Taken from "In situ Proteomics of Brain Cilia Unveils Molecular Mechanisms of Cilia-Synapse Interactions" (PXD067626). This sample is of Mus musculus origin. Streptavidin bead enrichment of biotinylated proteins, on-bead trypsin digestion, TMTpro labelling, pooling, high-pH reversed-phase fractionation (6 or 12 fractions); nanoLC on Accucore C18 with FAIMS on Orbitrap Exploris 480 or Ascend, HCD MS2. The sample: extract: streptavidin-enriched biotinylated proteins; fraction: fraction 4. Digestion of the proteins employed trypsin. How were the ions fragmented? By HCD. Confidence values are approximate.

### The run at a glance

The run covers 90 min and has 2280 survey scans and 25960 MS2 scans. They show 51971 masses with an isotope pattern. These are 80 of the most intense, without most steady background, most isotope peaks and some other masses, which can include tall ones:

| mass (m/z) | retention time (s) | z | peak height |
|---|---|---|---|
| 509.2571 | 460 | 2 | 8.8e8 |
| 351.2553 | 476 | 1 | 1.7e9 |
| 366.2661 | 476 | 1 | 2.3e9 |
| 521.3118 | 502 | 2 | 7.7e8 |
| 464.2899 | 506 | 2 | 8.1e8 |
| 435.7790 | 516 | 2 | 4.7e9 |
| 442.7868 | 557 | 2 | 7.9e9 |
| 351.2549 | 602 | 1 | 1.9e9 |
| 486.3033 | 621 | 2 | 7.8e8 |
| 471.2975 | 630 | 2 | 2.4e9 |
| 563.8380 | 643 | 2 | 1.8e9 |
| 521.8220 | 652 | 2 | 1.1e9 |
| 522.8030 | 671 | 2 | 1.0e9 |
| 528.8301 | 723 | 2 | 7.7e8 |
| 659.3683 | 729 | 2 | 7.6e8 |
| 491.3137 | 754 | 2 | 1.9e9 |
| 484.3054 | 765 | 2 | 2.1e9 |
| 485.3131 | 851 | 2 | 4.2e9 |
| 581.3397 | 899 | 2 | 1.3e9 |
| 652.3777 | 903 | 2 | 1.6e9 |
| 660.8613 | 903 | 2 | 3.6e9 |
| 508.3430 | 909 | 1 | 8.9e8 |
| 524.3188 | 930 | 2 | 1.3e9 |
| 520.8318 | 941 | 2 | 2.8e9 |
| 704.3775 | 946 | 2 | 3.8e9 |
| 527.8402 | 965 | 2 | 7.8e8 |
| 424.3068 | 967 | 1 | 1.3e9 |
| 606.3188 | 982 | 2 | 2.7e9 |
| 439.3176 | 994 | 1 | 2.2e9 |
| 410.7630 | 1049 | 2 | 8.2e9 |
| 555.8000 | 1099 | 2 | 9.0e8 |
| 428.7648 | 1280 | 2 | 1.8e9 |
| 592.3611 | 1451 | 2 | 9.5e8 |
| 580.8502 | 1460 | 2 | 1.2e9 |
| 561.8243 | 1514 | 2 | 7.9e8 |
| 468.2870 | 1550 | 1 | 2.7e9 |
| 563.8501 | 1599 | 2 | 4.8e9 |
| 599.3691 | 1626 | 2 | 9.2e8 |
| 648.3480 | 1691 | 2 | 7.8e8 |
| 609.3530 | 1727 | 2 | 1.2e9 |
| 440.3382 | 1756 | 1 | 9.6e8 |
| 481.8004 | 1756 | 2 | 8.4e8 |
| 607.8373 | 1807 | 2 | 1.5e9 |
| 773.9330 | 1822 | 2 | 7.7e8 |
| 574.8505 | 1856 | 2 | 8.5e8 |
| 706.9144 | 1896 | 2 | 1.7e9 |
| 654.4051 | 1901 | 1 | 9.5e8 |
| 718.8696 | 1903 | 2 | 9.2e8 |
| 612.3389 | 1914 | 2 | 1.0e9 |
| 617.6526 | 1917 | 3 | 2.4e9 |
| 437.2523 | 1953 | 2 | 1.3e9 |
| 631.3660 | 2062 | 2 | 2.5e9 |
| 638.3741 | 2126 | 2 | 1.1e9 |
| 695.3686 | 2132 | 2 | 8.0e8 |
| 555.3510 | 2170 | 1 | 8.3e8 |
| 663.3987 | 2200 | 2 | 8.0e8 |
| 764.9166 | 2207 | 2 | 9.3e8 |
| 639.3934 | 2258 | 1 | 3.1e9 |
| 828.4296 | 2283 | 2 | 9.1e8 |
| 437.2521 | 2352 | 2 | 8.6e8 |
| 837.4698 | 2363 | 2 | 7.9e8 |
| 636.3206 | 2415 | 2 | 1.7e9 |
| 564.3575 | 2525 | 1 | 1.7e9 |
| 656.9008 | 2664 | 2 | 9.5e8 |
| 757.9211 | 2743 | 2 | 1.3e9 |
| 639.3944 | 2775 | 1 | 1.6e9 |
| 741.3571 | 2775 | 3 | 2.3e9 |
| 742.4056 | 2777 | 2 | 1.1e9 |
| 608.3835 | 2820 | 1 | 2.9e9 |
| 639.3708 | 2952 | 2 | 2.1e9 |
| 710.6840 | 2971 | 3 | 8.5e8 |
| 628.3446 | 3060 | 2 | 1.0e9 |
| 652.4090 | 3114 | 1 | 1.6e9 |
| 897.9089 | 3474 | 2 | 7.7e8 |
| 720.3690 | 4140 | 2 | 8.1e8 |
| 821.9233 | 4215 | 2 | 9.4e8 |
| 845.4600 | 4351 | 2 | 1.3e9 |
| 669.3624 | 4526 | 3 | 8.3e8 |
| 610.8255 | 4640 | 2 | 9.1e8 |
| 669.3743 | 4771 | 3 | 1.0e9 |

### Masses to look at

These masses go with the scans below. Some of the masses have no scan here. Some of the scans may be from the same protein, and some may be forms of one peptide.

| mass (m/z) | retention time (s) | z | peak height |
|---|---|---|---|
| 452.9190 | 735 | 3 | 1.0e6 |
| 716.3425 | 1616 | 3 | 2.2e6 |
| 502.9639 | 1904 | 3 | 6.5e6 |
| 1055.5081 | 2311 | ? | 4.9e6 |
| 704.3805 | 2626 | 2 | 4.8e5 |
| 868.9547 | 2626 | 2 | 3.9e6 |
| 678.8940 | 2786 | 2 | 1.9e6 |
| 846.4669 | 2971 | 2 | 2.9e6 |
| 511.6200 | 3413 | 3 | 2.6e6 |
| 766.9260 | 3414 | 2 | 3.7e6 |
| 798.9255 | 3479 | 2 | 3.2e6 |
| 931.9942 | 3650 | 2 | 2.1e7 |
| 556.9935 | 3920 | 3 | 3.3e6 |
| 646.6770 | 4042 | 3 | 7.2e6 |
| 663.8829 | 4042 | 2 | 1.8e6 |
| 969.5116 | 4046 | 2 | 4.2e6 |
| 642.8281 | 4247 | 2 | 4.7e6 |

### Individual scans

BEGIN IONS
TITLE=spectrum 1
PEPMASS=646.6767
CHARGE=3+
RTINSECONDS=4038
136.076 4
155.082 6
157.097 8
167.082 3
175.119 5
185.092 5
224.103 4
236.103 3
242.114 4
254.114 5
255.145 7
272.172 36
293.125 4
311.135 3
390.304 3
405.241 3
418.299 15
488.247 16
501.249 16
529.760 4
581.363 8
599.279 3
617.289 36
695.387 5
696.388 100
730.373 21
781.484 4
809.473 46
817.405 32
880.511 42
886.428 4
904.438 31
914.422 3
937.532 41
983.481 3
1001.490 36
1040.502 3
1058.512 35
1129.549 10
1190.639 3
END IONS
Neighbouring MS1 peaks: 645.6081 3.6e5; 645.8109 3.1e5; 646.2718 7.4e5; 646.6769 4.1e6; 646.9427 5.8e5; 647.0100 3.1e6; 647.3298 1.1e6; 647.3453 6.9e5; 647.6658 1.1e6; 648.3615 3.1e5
Peptide matches:
* (+304.21)-LYDLAGPSSIESEPR - very high, 99%
Annotated peaks: [(136.076, "imm(Y)"), (155.082, "internal GP"), (157.097, "internal PS-CO"), (167.082, "internal PS-H2O"), (175.119, "y1+"), (185.092, "internal PS"), (224.103, "internal GPS-H2O"), (242.114, "internal GPS"), (255.145, "y2-NH3+"), (272.172, "y2+"), (390.304, "a1+"), (418.299, "b1+"), (488.247, "y4+"), (501.249, "y9++"), (529.760, "y10++"), (581.363, "b2+"), (599.279, "y5-H2O+"), (617.289, "y5+"), (696.388, "b3+"), (730.373, "y6+"), (781.484, "a4+"), (809.473, "b4+"), (817.405, "y7+"), (880.511, "b5+"), (886.428, "y8-H2O+"), (904.438, "y8+"), (937.532, "b6+"), (983.481, "y9-H2O+"), (1001.490, "y9+"), (1040.502, "y10-H2O+"), (1058.512, "y10+"), (1129.549, "y11+"), (1190.639, "b9-H2O+")]

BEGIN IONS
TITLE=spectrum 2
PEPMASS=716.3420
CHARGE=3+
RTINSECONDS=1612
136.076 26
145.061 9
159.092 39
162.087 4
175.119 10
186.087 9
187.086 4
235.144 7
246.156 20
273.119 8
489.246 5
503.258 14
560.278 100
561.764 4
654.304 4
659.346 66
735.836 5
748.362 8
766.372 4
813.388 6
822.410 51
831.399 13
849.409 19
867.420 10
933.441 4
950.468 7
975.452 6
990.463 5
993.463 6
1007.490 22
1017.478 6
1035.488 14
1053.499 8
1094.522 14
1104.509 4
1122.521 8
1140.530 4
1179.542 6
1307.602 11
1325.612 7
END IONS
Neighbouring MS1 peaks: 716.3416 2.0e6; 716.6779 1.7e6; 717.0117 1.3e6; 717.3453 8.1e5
Peptide matches:
* (+304.21)-QMTSDVGELVTEC(+57.02)ESR as its M+2 isotope - low, 50%
Annotated peaks: [(175.119, "y1+"), (561.764, "y9++"), (849.409, "b5-H2O+"), (867.420, "b5+"), (975.452, "y8-H2O+"), (993.463, "y8+"), (1104.509, "y9-H2O+"), (1122.521, "y9+"), (1179.542, "y10+")]

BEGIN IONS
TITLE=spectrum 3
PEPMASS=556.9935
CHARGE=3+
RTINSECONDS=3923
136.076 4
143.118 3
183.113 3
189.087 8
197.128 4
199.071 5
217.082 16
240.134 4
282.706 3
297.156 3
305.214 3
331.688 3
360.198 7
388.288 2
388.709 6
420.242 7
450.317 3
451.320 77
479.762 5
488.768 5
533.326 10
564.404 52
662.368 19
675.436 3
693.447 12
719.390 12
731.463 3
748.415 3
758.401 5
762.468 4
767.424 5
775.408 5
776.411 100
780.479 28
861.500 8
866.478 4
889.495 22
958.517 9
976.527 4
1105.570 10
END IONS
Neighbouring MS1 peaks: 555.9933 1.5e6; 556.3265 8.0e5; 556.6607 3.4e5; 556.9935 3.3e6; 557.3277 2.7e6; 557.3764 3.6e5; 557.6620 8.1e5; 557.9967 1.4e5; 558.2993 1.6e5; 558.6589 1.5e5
Peptide matches:
* (+304.21)-DLEGGISELK(+304.21) - very high, 99%
Annotated peaks: [(189.087, "internal SE-CO"), (199.071, "internal SE-H2O"), (217.082, "internal SE"), (282.706, "y2++"), (305.214, "cleaved tag"), (420.242, "b1+"), (451.320, "y1+"), (533.326, "b2+"), (564.404, "y2+"), (662.368, "b3+"), (675.436, "y3-H2O+"), (693.447, "y3+"), (719.390, "b4+"), (748.415, "a5+"), (758.401, "b5-H2O+"), (762.468, "y4-H2O+"), (776.411, "b5+"), (780.479, "y4+"), (861.500, "a6+"), (889.495, "b6+"), (958.517, "b7-H2O+"), (976.527, "b7+"), (1105.570, "b8+")]

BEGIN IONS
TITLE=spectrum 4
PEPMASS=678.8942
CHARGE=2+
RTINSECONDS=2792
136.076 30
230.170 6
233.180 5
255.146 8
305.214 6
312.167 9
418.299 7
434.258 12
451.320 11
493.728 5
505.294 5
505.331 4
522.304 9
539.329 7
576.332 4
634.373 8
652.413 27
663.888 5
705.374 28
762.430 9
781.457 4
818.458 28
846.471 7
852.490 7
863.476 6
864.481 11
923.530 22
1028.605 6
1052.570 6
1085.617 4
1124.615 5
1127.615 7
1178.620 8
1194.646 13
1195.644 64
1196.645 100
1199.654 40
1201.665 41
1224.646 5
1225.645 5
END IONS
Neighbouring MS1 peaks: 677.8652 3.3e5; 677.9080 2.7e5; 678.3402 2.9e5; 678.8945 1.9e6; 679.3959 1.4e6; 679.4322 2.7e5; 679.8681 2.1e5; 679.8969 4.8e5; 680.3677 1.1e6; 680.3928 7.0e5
Peptide matches:
* (+304.21)-EAAELPLGPR - very high, 99%
Annotated peaks: [(255.146, "y2-NH3+"), (305.214, "cleaved tag"), (312.167, "y3-NH3+"), (434.258, "b1+"), (505.294, "b2+"), (522.304, "y5-NH3+"), (539.329, "y5+"), (576.332, "b3+"), (652.413, "y6+"), (705.374, "b4+"), (781.457, "y7+"), (818.458, "b5+"), (852.490, "y8+"), (923.530, "y9+"), (1085.617, "b8+")]

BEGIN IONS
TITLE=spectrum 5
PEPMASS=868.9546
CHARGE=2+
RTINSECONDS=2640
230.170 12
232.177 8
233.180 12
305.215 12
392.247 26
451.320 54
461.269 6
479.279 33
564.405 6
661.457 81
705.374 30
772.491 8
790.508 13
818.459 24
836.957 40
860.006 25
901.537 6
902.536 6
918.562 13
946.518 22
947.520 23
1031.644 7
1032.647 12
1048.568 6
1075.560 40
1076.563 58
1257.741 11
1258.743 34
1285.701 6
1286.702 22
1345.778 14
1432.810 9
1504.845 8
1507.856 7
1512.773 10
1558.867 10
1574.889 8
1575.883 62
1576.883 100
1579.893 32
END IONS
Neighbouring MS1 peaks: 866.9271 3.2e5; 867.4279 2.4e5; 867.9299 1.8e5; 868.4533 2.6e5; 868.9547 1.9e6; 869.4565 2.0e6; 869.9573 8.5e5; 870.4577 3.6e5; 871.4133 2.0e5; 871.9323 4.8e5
Peptide matches:
* (+304.21)-DM(+15.99)FSDEQLK(+304.21) - low, 60%
* (+304.21)-SSPEETLNELTGR - very low, 10%
More than one sequence is compatible with the scan.
Annotated peaks (first sequence): [(305.215, "cleaved tag"), (392.247, "a1+"), (451.320, "y1+"), (564.405, "y2+"), (836.957, "precursor-CH4SO++")]

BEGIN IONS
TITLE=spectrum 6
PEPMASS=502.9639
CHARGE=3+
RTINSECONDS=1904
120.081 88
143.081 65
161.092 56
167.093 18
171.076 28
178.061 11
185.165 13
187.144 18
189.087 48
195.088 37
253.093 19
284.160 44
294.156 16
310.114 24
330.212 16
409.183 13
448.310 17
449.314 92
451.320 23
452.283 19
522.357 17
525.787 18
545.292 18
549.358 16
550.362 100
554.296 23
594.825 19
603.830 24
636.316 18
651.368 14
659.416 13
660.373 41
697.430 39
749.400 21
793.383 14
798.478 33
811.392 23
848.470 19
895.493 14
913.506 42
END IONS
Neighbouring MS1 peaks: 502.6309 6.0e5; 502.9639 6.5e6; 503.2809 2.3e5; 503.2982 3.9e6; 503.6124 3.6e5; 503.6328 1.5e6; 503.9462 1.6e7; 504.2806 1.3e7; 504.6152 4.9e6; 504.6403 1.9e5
Peptide matches:
* (+304.21)-TDDLVHAK(+304.21) - moderate, 75%
Annotated peaks: [(330.212, "y3++"), (451.320, "y1+"), (522.357, "y2+"), (636.316, "b3+"), (659.416, "y3+"), (749.400, "b4+"), (848.470, "b5+")]

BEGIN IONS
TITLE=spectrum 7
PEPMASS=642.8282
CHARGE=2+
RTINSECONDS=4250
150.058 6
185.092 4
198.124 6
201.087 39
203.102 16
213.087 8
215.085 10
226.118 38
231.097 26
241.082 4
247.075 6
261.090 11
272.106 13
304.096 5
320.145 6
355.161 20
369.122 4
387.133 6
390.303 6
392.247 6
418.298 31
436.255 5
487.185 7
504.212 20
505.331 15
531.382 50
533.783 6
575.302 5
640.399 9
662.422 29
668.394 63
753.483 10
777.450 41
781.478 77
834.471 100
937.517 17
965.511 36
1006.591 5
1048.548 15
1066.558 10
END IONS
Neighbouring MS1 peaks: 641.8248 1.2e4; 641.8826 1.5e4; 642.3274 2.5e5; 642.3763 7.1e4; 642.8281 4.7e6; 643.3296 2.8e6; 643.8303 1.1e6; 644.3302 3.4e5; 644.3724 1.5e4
Peptide matches:
* (+304.21)-LIMDGMTEA - very high, 99%
Annotated peaks: [(201.087, "y2-H2O+"), (203.102, "internal TE-CO"), (213.087, "internal TE-H2O"), (231.097, "internal TE"), (247.075, "internal MD"), (304.096, "internal MDG"), (320.145, "y3+"), (390.303, "a1+"), (418.298, "b1+"), (531.382, "b2+"), (662.422, "b3+"), (777.450, "b4+"), (834.471, "b5+"), (937.517, "a6+"), (965.511, "b6+"), (1048.548, "b7-H2O+"), (1066.558, "b7+")]

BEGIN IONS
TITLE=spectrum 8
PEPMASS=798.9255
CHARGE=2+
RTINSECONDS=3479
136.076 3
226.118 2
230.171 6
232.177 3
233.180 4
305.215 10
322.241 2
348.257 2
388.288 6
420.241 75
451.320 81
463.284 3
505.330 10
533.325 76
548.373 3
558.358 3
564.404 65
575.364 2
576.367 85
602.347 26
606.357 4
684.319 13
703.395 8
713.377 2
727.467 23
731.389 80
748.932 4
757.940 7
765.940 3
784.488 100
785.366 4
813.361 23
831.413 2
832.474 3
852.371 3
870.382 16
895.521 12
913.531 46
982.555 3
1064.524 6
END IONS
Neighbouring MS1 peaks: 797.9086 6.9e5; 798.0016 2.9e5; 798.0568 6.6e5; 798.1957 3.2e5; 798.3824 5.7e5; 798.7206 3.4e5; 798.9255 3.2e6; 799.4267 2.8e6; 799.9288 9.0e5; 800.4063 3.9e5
Peptide matches:
* (+304.21)-DIC(+47.98)EGYLK(+304.21) - high, 90%
Annotated peaks: [(136.076, "imm(Y)"), (305.215, "cleaved tag"), (420.241, "b1+"), (451.320, "y1+"), (505.330, "a2+"), (533.325, "b2+"), (564.404, "y2+"), (684.319, "b3+"), (727.467, "y3+"), (784.488, "y4+"), (785.366, "a4+"), (813.361, "b4+"), (852.371, "b5-H2O+"), (870.382, "b5+"), (895.521, "y5-H2O+"), (913.531, "y5+"), (1064.524, "y6+")]

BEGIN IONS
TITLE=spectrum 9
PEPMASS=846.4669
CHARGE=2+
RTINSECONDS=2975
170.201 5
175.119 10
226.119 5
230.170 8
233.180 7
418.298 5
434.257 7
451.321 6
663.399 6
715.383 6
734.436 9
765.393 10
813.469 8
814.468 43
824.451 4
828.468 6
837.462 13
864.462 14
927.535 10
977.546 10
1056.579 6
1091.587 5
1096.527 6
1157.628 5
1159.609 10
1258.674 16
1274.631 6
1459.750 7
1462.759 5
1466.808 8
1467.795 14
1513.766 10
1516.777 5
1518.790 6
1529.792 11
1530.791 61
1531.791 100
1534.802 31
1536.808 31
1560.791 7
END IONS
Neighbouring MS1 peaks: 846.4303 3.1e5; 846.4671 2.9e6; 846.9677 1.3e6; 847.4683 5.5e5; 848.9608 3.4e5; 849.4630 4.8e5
Peptide matches:
* (+304.21)-ETTEVINQLQGR - very high, 99%
Annotated peaks: [(175.119, "y1+"), (434.257, "b1+"), (715.383, "y6+"), (765.393, "b4+"), (828.468, "y7+"), (837.462, "precursor-H2O++"), (864.462, "b5+"), (927.535, "y8+"), (977.546, "b6+"), (1056.579, "y9+"), (1091.587, "b7+"), (1157.628, "y10+"), (1258.674, "y11+")]

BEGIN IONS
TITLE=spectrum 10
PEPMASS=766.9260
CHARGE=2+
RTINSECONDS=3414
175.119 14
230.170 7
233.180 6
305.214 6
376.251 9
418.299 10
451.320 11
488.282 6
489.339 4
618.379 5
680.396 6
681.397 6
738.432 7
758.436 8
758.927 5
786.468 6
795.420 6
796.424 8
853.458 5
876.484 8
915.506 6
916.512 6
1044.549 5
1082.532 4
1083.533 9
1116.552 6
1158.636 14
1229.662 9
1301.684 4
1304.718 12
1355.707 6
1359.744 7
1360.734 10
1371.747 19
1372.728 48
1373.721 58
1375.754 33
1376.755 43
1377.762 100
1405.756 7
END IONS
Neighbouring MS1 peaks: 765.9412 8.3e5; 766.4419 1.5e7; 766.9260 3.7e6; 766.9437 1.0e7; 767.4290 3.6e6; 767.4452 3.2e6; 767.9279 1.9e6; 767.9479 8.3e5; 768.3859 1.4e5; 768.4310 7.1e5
Peptide matches:
* (+304.21)-LFDDATDK(+304.21) - high, 90%
Annotated peaks: [(305.214, "cleaved tag"), (418.299, "b1+"), (451.320, "y1+"), (680.396, "b3+"), (738.432, "y4+"), (795.420, "b4+"), (853.458, "y5+"), (1082.532, "b7+")]

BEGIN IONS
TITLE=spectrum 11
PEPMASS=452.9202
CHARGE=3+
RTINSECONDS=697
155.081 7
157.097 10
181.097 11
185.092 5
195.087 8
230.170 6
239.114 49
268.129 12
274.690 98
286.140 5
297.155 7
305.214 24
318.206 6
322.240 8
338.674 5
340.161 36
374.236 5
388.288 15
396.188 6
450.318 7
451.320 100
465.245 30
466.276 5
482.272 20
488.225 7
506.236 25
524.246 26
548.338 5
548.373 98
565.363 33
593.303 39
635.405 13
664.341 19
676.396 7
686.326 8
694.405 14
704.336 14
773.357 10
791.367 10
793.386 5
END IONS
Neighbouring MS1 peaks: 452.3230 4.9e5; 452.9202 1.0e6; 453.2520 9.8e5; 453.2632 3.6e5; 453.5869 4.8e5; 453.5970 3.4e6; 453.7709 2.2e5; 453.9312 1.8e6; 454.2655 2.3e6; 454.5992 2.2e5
Peptide matches:
* THTPSPTSPK(+304.21) - very high, 99%
Annotated peaks: [(157.097, "internal PS-CO"), (185.092, "internal PS"), (239.114, "b2+"), (268.129, "internal TPS-H2O"), (274.690, "y2++"), (286.140, "internal TPS"), (305.214, "cleaved tag"), (318.206, "y3++"), (340.161, "b3+"), (396.188, "b8-H2O++"), (451.320, "y1+"), (506.236, "b5-H2O+"), (524.246, "b5+"), (548.373, "y2+"), (635.405, "y3+"), (704.336, "b7-H2O+"), (791.367, "b8-H2O+")]

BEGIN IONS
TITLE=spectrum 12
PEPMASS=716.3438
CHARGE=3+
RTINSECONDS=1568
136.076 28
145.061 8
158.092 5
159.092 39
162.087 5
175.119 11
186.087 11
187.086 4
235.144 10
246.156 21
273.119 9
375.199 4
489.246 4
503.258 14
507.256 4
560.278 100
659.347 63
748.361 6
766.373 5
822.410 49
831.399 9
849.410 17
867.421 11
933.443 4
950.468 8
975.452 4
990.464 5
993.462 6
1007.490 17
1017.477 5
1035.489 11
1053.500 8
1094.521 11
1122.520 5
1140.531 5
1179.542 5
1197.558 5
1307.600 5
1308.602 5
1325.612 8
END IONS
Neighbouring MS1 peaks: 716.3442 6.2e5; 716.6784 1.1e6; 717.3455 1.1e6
Peptide matches:
* (+304.21)-QMTSDVGELVTEC(+57.02)ESR as its M+2 isotope - moderate, 80%
Annotated peaks: [(158.092, "y1-NH3+"), (175.119, "y1+"), (849.410, "b5-H2O+"), (867.421, "b5+"), (975.452, "y8-H2O+"), (993.462, "y8+"), (1122.520, "y9+"), (1179.542, "y10+")]

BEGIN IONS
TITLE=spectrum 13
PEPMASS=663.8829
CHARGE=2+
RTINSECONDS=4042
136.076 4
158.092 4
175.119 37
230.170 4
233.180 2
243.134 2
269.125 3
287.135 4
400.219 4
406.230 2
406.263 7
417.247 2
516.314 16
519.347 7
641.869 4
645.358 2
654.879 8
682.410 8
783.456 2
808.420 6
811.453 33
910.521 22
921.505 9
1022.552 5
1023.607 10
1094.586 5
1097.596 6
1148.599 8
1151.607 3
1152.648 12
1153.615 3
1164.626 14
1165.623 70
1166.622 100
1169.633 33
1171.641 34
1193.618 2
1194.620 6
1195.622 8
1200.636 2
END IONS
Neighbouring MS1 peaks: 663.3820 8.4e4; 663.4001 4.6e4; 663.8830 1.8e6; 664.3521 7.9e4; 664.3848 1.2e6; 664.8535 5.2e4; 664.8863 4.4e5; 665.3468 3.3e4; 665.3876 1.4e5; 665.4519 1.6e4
Peptide matches:
* (+304.21)-TLYEVLER - very high, 99%
Annotated peaks: [(136.076, "imm(Y)"), (158.092, "y1-NH3+"), (175.119, "y1+"), (287.135, "y2-NH3+"), (400.219, "y3-NH3+"), (406.263, "b1+"), (417.247, "y3+"), (516.314, "y4+"), (519.347, "b2+"), (645.358, "y5+"), (654.879, "precursor-H2O++"), (682.410, "b3+"), (783.456, "a4+"), (808.420, "y6+"), (811.453, "b4+"), (910.521, "b5+"), (921.505, "y7+"), (1023.607, "b6+"), (1152.648, "b7+")]

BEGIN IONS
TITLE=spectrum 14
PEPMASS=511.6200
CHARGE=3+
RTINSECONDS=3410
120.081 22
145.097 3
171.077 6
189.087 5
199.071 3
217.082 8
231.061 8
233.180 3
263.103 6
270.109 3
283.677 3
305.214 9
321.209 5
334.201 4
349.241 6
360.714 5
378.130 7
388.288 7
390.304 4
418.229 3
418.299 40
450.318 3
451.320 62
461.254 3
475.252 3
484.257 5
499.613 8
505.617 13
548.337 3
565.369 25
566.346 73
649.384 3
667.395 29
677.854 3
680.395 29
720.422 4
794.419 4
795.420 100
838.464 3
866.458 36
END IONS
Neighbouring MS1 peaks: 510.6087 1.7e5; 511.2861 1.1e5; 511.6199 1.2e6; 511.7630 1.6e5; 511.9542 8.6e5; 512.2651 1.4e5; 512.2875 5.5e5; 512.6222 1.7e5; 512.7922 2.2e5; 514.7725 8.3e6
The same neutral mass as scan 10, in a different charge state and at about the same time. Shared peaks include scan 10's b1+, b3+, b4+ and y1+.
Peptide matches:
* (+304.21)-LFDDATDK(+304.21) - very high, 99%
Annotated peaks: [(120.081, "imm(F)"), (189.087, "internal TD-CO"), (199.071, "internal TD-H2O"), (217.082, "internal TD"), (231.061, "internal DD"), (263.103, "internal FD"), (283.677, "y2++"), (305.214, "cleaved tag"), (334.201, "y3++"), (360.714, "y4-H2O++"), (378.130, "internal FDD"), (390.304, "a1+"), (418.229, "y5-H2O++"), (418.299, "b1+"), (451.320, "y1+"), (505.617, "precursor-H2O+++"), (548.337, "y2-H2O+"), (565.369, "b2+"), (566.346, "y2+"), (649.384, "y3-H2O+"), (667.395, "y3+"), (680.395, "b3+"), (720.422, "y4-H2O+"), (795.420, "b4+"), (838.464, "a5+"), (866.458, "b5+")]

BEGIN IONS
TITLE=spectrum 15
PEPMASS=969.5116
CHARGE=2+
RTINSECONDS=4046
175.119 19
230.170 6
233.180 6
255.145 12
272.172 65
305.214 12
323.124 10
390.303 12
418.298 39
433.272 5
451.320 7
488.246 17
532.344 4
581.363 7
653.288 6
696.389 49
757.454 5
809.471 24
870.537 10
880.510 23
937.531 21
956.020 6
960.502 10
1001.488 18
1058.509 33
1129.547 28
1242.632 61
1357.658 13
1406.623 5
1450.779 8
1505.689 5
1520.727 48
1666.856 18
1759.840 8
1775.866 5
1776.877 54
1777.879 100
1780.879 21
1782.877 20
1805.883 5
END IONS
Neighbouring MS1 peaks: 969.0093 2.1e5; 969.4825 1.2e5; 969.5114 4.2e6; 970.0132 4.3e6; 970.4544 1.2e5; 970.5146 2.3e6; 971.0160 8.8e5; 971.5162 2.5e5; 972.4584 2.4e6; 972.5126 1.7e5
The same neutral mass as scan 1, in a different charge state and at about the same time. Recurring here: scan 1's b5+, b6+, y1+, y2+, y4+, y9+, y10+ and y11+.
Peptide matches:
* (+304.21)-LYDLAGPSSIESEPR - very high, 99%
Annotated peaks: [(175.119, "y1+"), (255.145, "y2-NH3+"), (272.172, "y2+"), (305.214, "cleaved tag"), (390.303, "a1+"), (418.298, "b1+"), (488.246, "y4+"), (581.363, "b2+"), (696.389, "b3+"), (809.471, "b4+"), (880.510, "b5+"), (937.531, "b6+"), (960.502, "precursor-H2O++"), (1001.488, "y9+"), (1058.509, "y10+"), (1129.547, "y11+"), (1242.632, "y12+"), (1357.658, "y13+"), (1450.779, "b11+"), (1520.727, "y14+"), (1666.856, "b13+")]

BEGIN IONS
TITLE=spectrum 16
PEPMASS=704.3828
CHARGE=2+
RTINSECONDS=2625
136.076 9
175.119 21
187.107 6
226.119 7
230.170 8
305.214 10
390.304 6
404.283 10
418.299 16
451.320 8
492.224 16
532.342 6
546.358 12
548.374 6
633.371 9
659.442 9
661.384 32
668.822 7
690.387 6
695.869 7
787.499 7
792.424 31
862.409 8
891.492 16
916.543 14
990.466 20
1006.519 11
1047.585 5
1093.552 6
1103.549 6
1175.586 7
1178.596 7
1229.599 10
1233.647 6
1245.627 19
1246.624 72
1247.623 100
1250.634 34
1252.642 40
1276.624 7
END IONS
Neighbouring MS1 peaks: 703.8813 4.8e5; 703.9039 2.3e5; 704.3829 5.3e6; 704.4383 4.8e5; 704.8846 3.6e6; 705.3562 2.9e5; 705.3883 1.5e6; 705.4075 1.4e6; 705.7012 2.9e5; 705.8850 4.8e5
Peptide matches:
* (+304.21)-IQLQEMGER - very high, 99%
Annotated peaks: [(175.119, "y1+"), (305.214, "cleaved tag"), (390.304, "a1+"), (418.299, "b1+"), (492.224, "y4+"), (546.358, "b2+"), (659.442, "b3+"), (695.869, "precursor-NH3++"), (787.499, "b4+"), (862.409, "y7+"), (916.543, "b5+"), (990.466, "y8+"), (1047.585, "b6+"), (1233.647, "b8+")]

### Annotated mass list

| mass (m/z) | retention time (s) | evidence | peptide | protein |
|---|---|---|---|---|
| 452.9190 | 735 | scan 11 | THTPSPTSPK(+304.21) | Cap2 |
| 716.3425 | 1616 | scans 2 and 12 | (+304.21)-QMTSDVGELVTEC(+57.02)ESR as its M+2 isotope (uncertain) | Syne1, if the peptide is right |
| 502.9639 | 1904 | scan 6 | (+304.21)-TDDLVHAK(+304.21) (uncertain) | Syne1, if the peptide is right |
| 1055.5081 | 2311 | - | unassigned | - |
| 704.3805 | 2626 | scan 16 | (+304.21)-IQLQEMGER | Syne1 |
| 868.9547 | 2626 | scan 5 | (+304.21)-DM(+15.99)FSDEQLK(+304.21) (uncertain) | Arhgef9, if the peptide is right |
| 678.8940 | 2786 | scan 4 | (+304.21)-EAAELPLGPR | Syne1 |
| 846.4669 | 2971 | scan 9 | (+304.21)-ETTEVINQLQGR | Syne1 |
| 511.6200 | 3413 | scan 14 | (+304.21)-LFDDATDK(+304.21) | Arfgef3 |
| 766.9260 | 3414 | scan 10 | (+304.21)-LFDDATDK(+304.21) | Arfgef3 |
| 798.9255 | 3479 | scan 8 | (+304.21)-DIC(+47.98)EGYLK(+304.21) | Arhgef9 |
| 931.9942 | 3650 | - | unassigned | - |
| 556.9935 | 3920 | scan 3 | (+304.21)-DLEGGISELK(+304.21) | Syne1 |
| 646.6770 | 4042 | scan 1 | (+304.21)-LYDLAGPSSIESEPR | Arfgef3 |
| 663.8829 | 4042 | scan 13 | (+304.21)-TLYEVLER | Syne1 |
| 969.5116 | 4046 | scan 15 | (+304.21)-LYDLAGPSSIESEPR | Arfgef3 |
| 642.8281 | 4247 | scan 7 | (+304.21)-LIMDGMTEA | Arfgef3 |

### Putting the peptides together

- Scans 1, 7, 10, 14 and 15: 3 peptides of Brefeldin A-inhibited guanine nucleotide-exchange protein 3 (Arfgef3, Q3UGY8). These scans cover residues 376-390, 406-414 and 1119-1126 of its 2170 residues.
- Scans 3, 4, 9, 13 and 16: 5 peptides of Nesprin-1 (Syne1, Q6ZWR6). These scans cover residues 1400-1409, 5220-5231, 5966-5973, 6538-6547 and 7837-7845 of its 8799 residues. Scans 2, 6 and 12 may belong here too.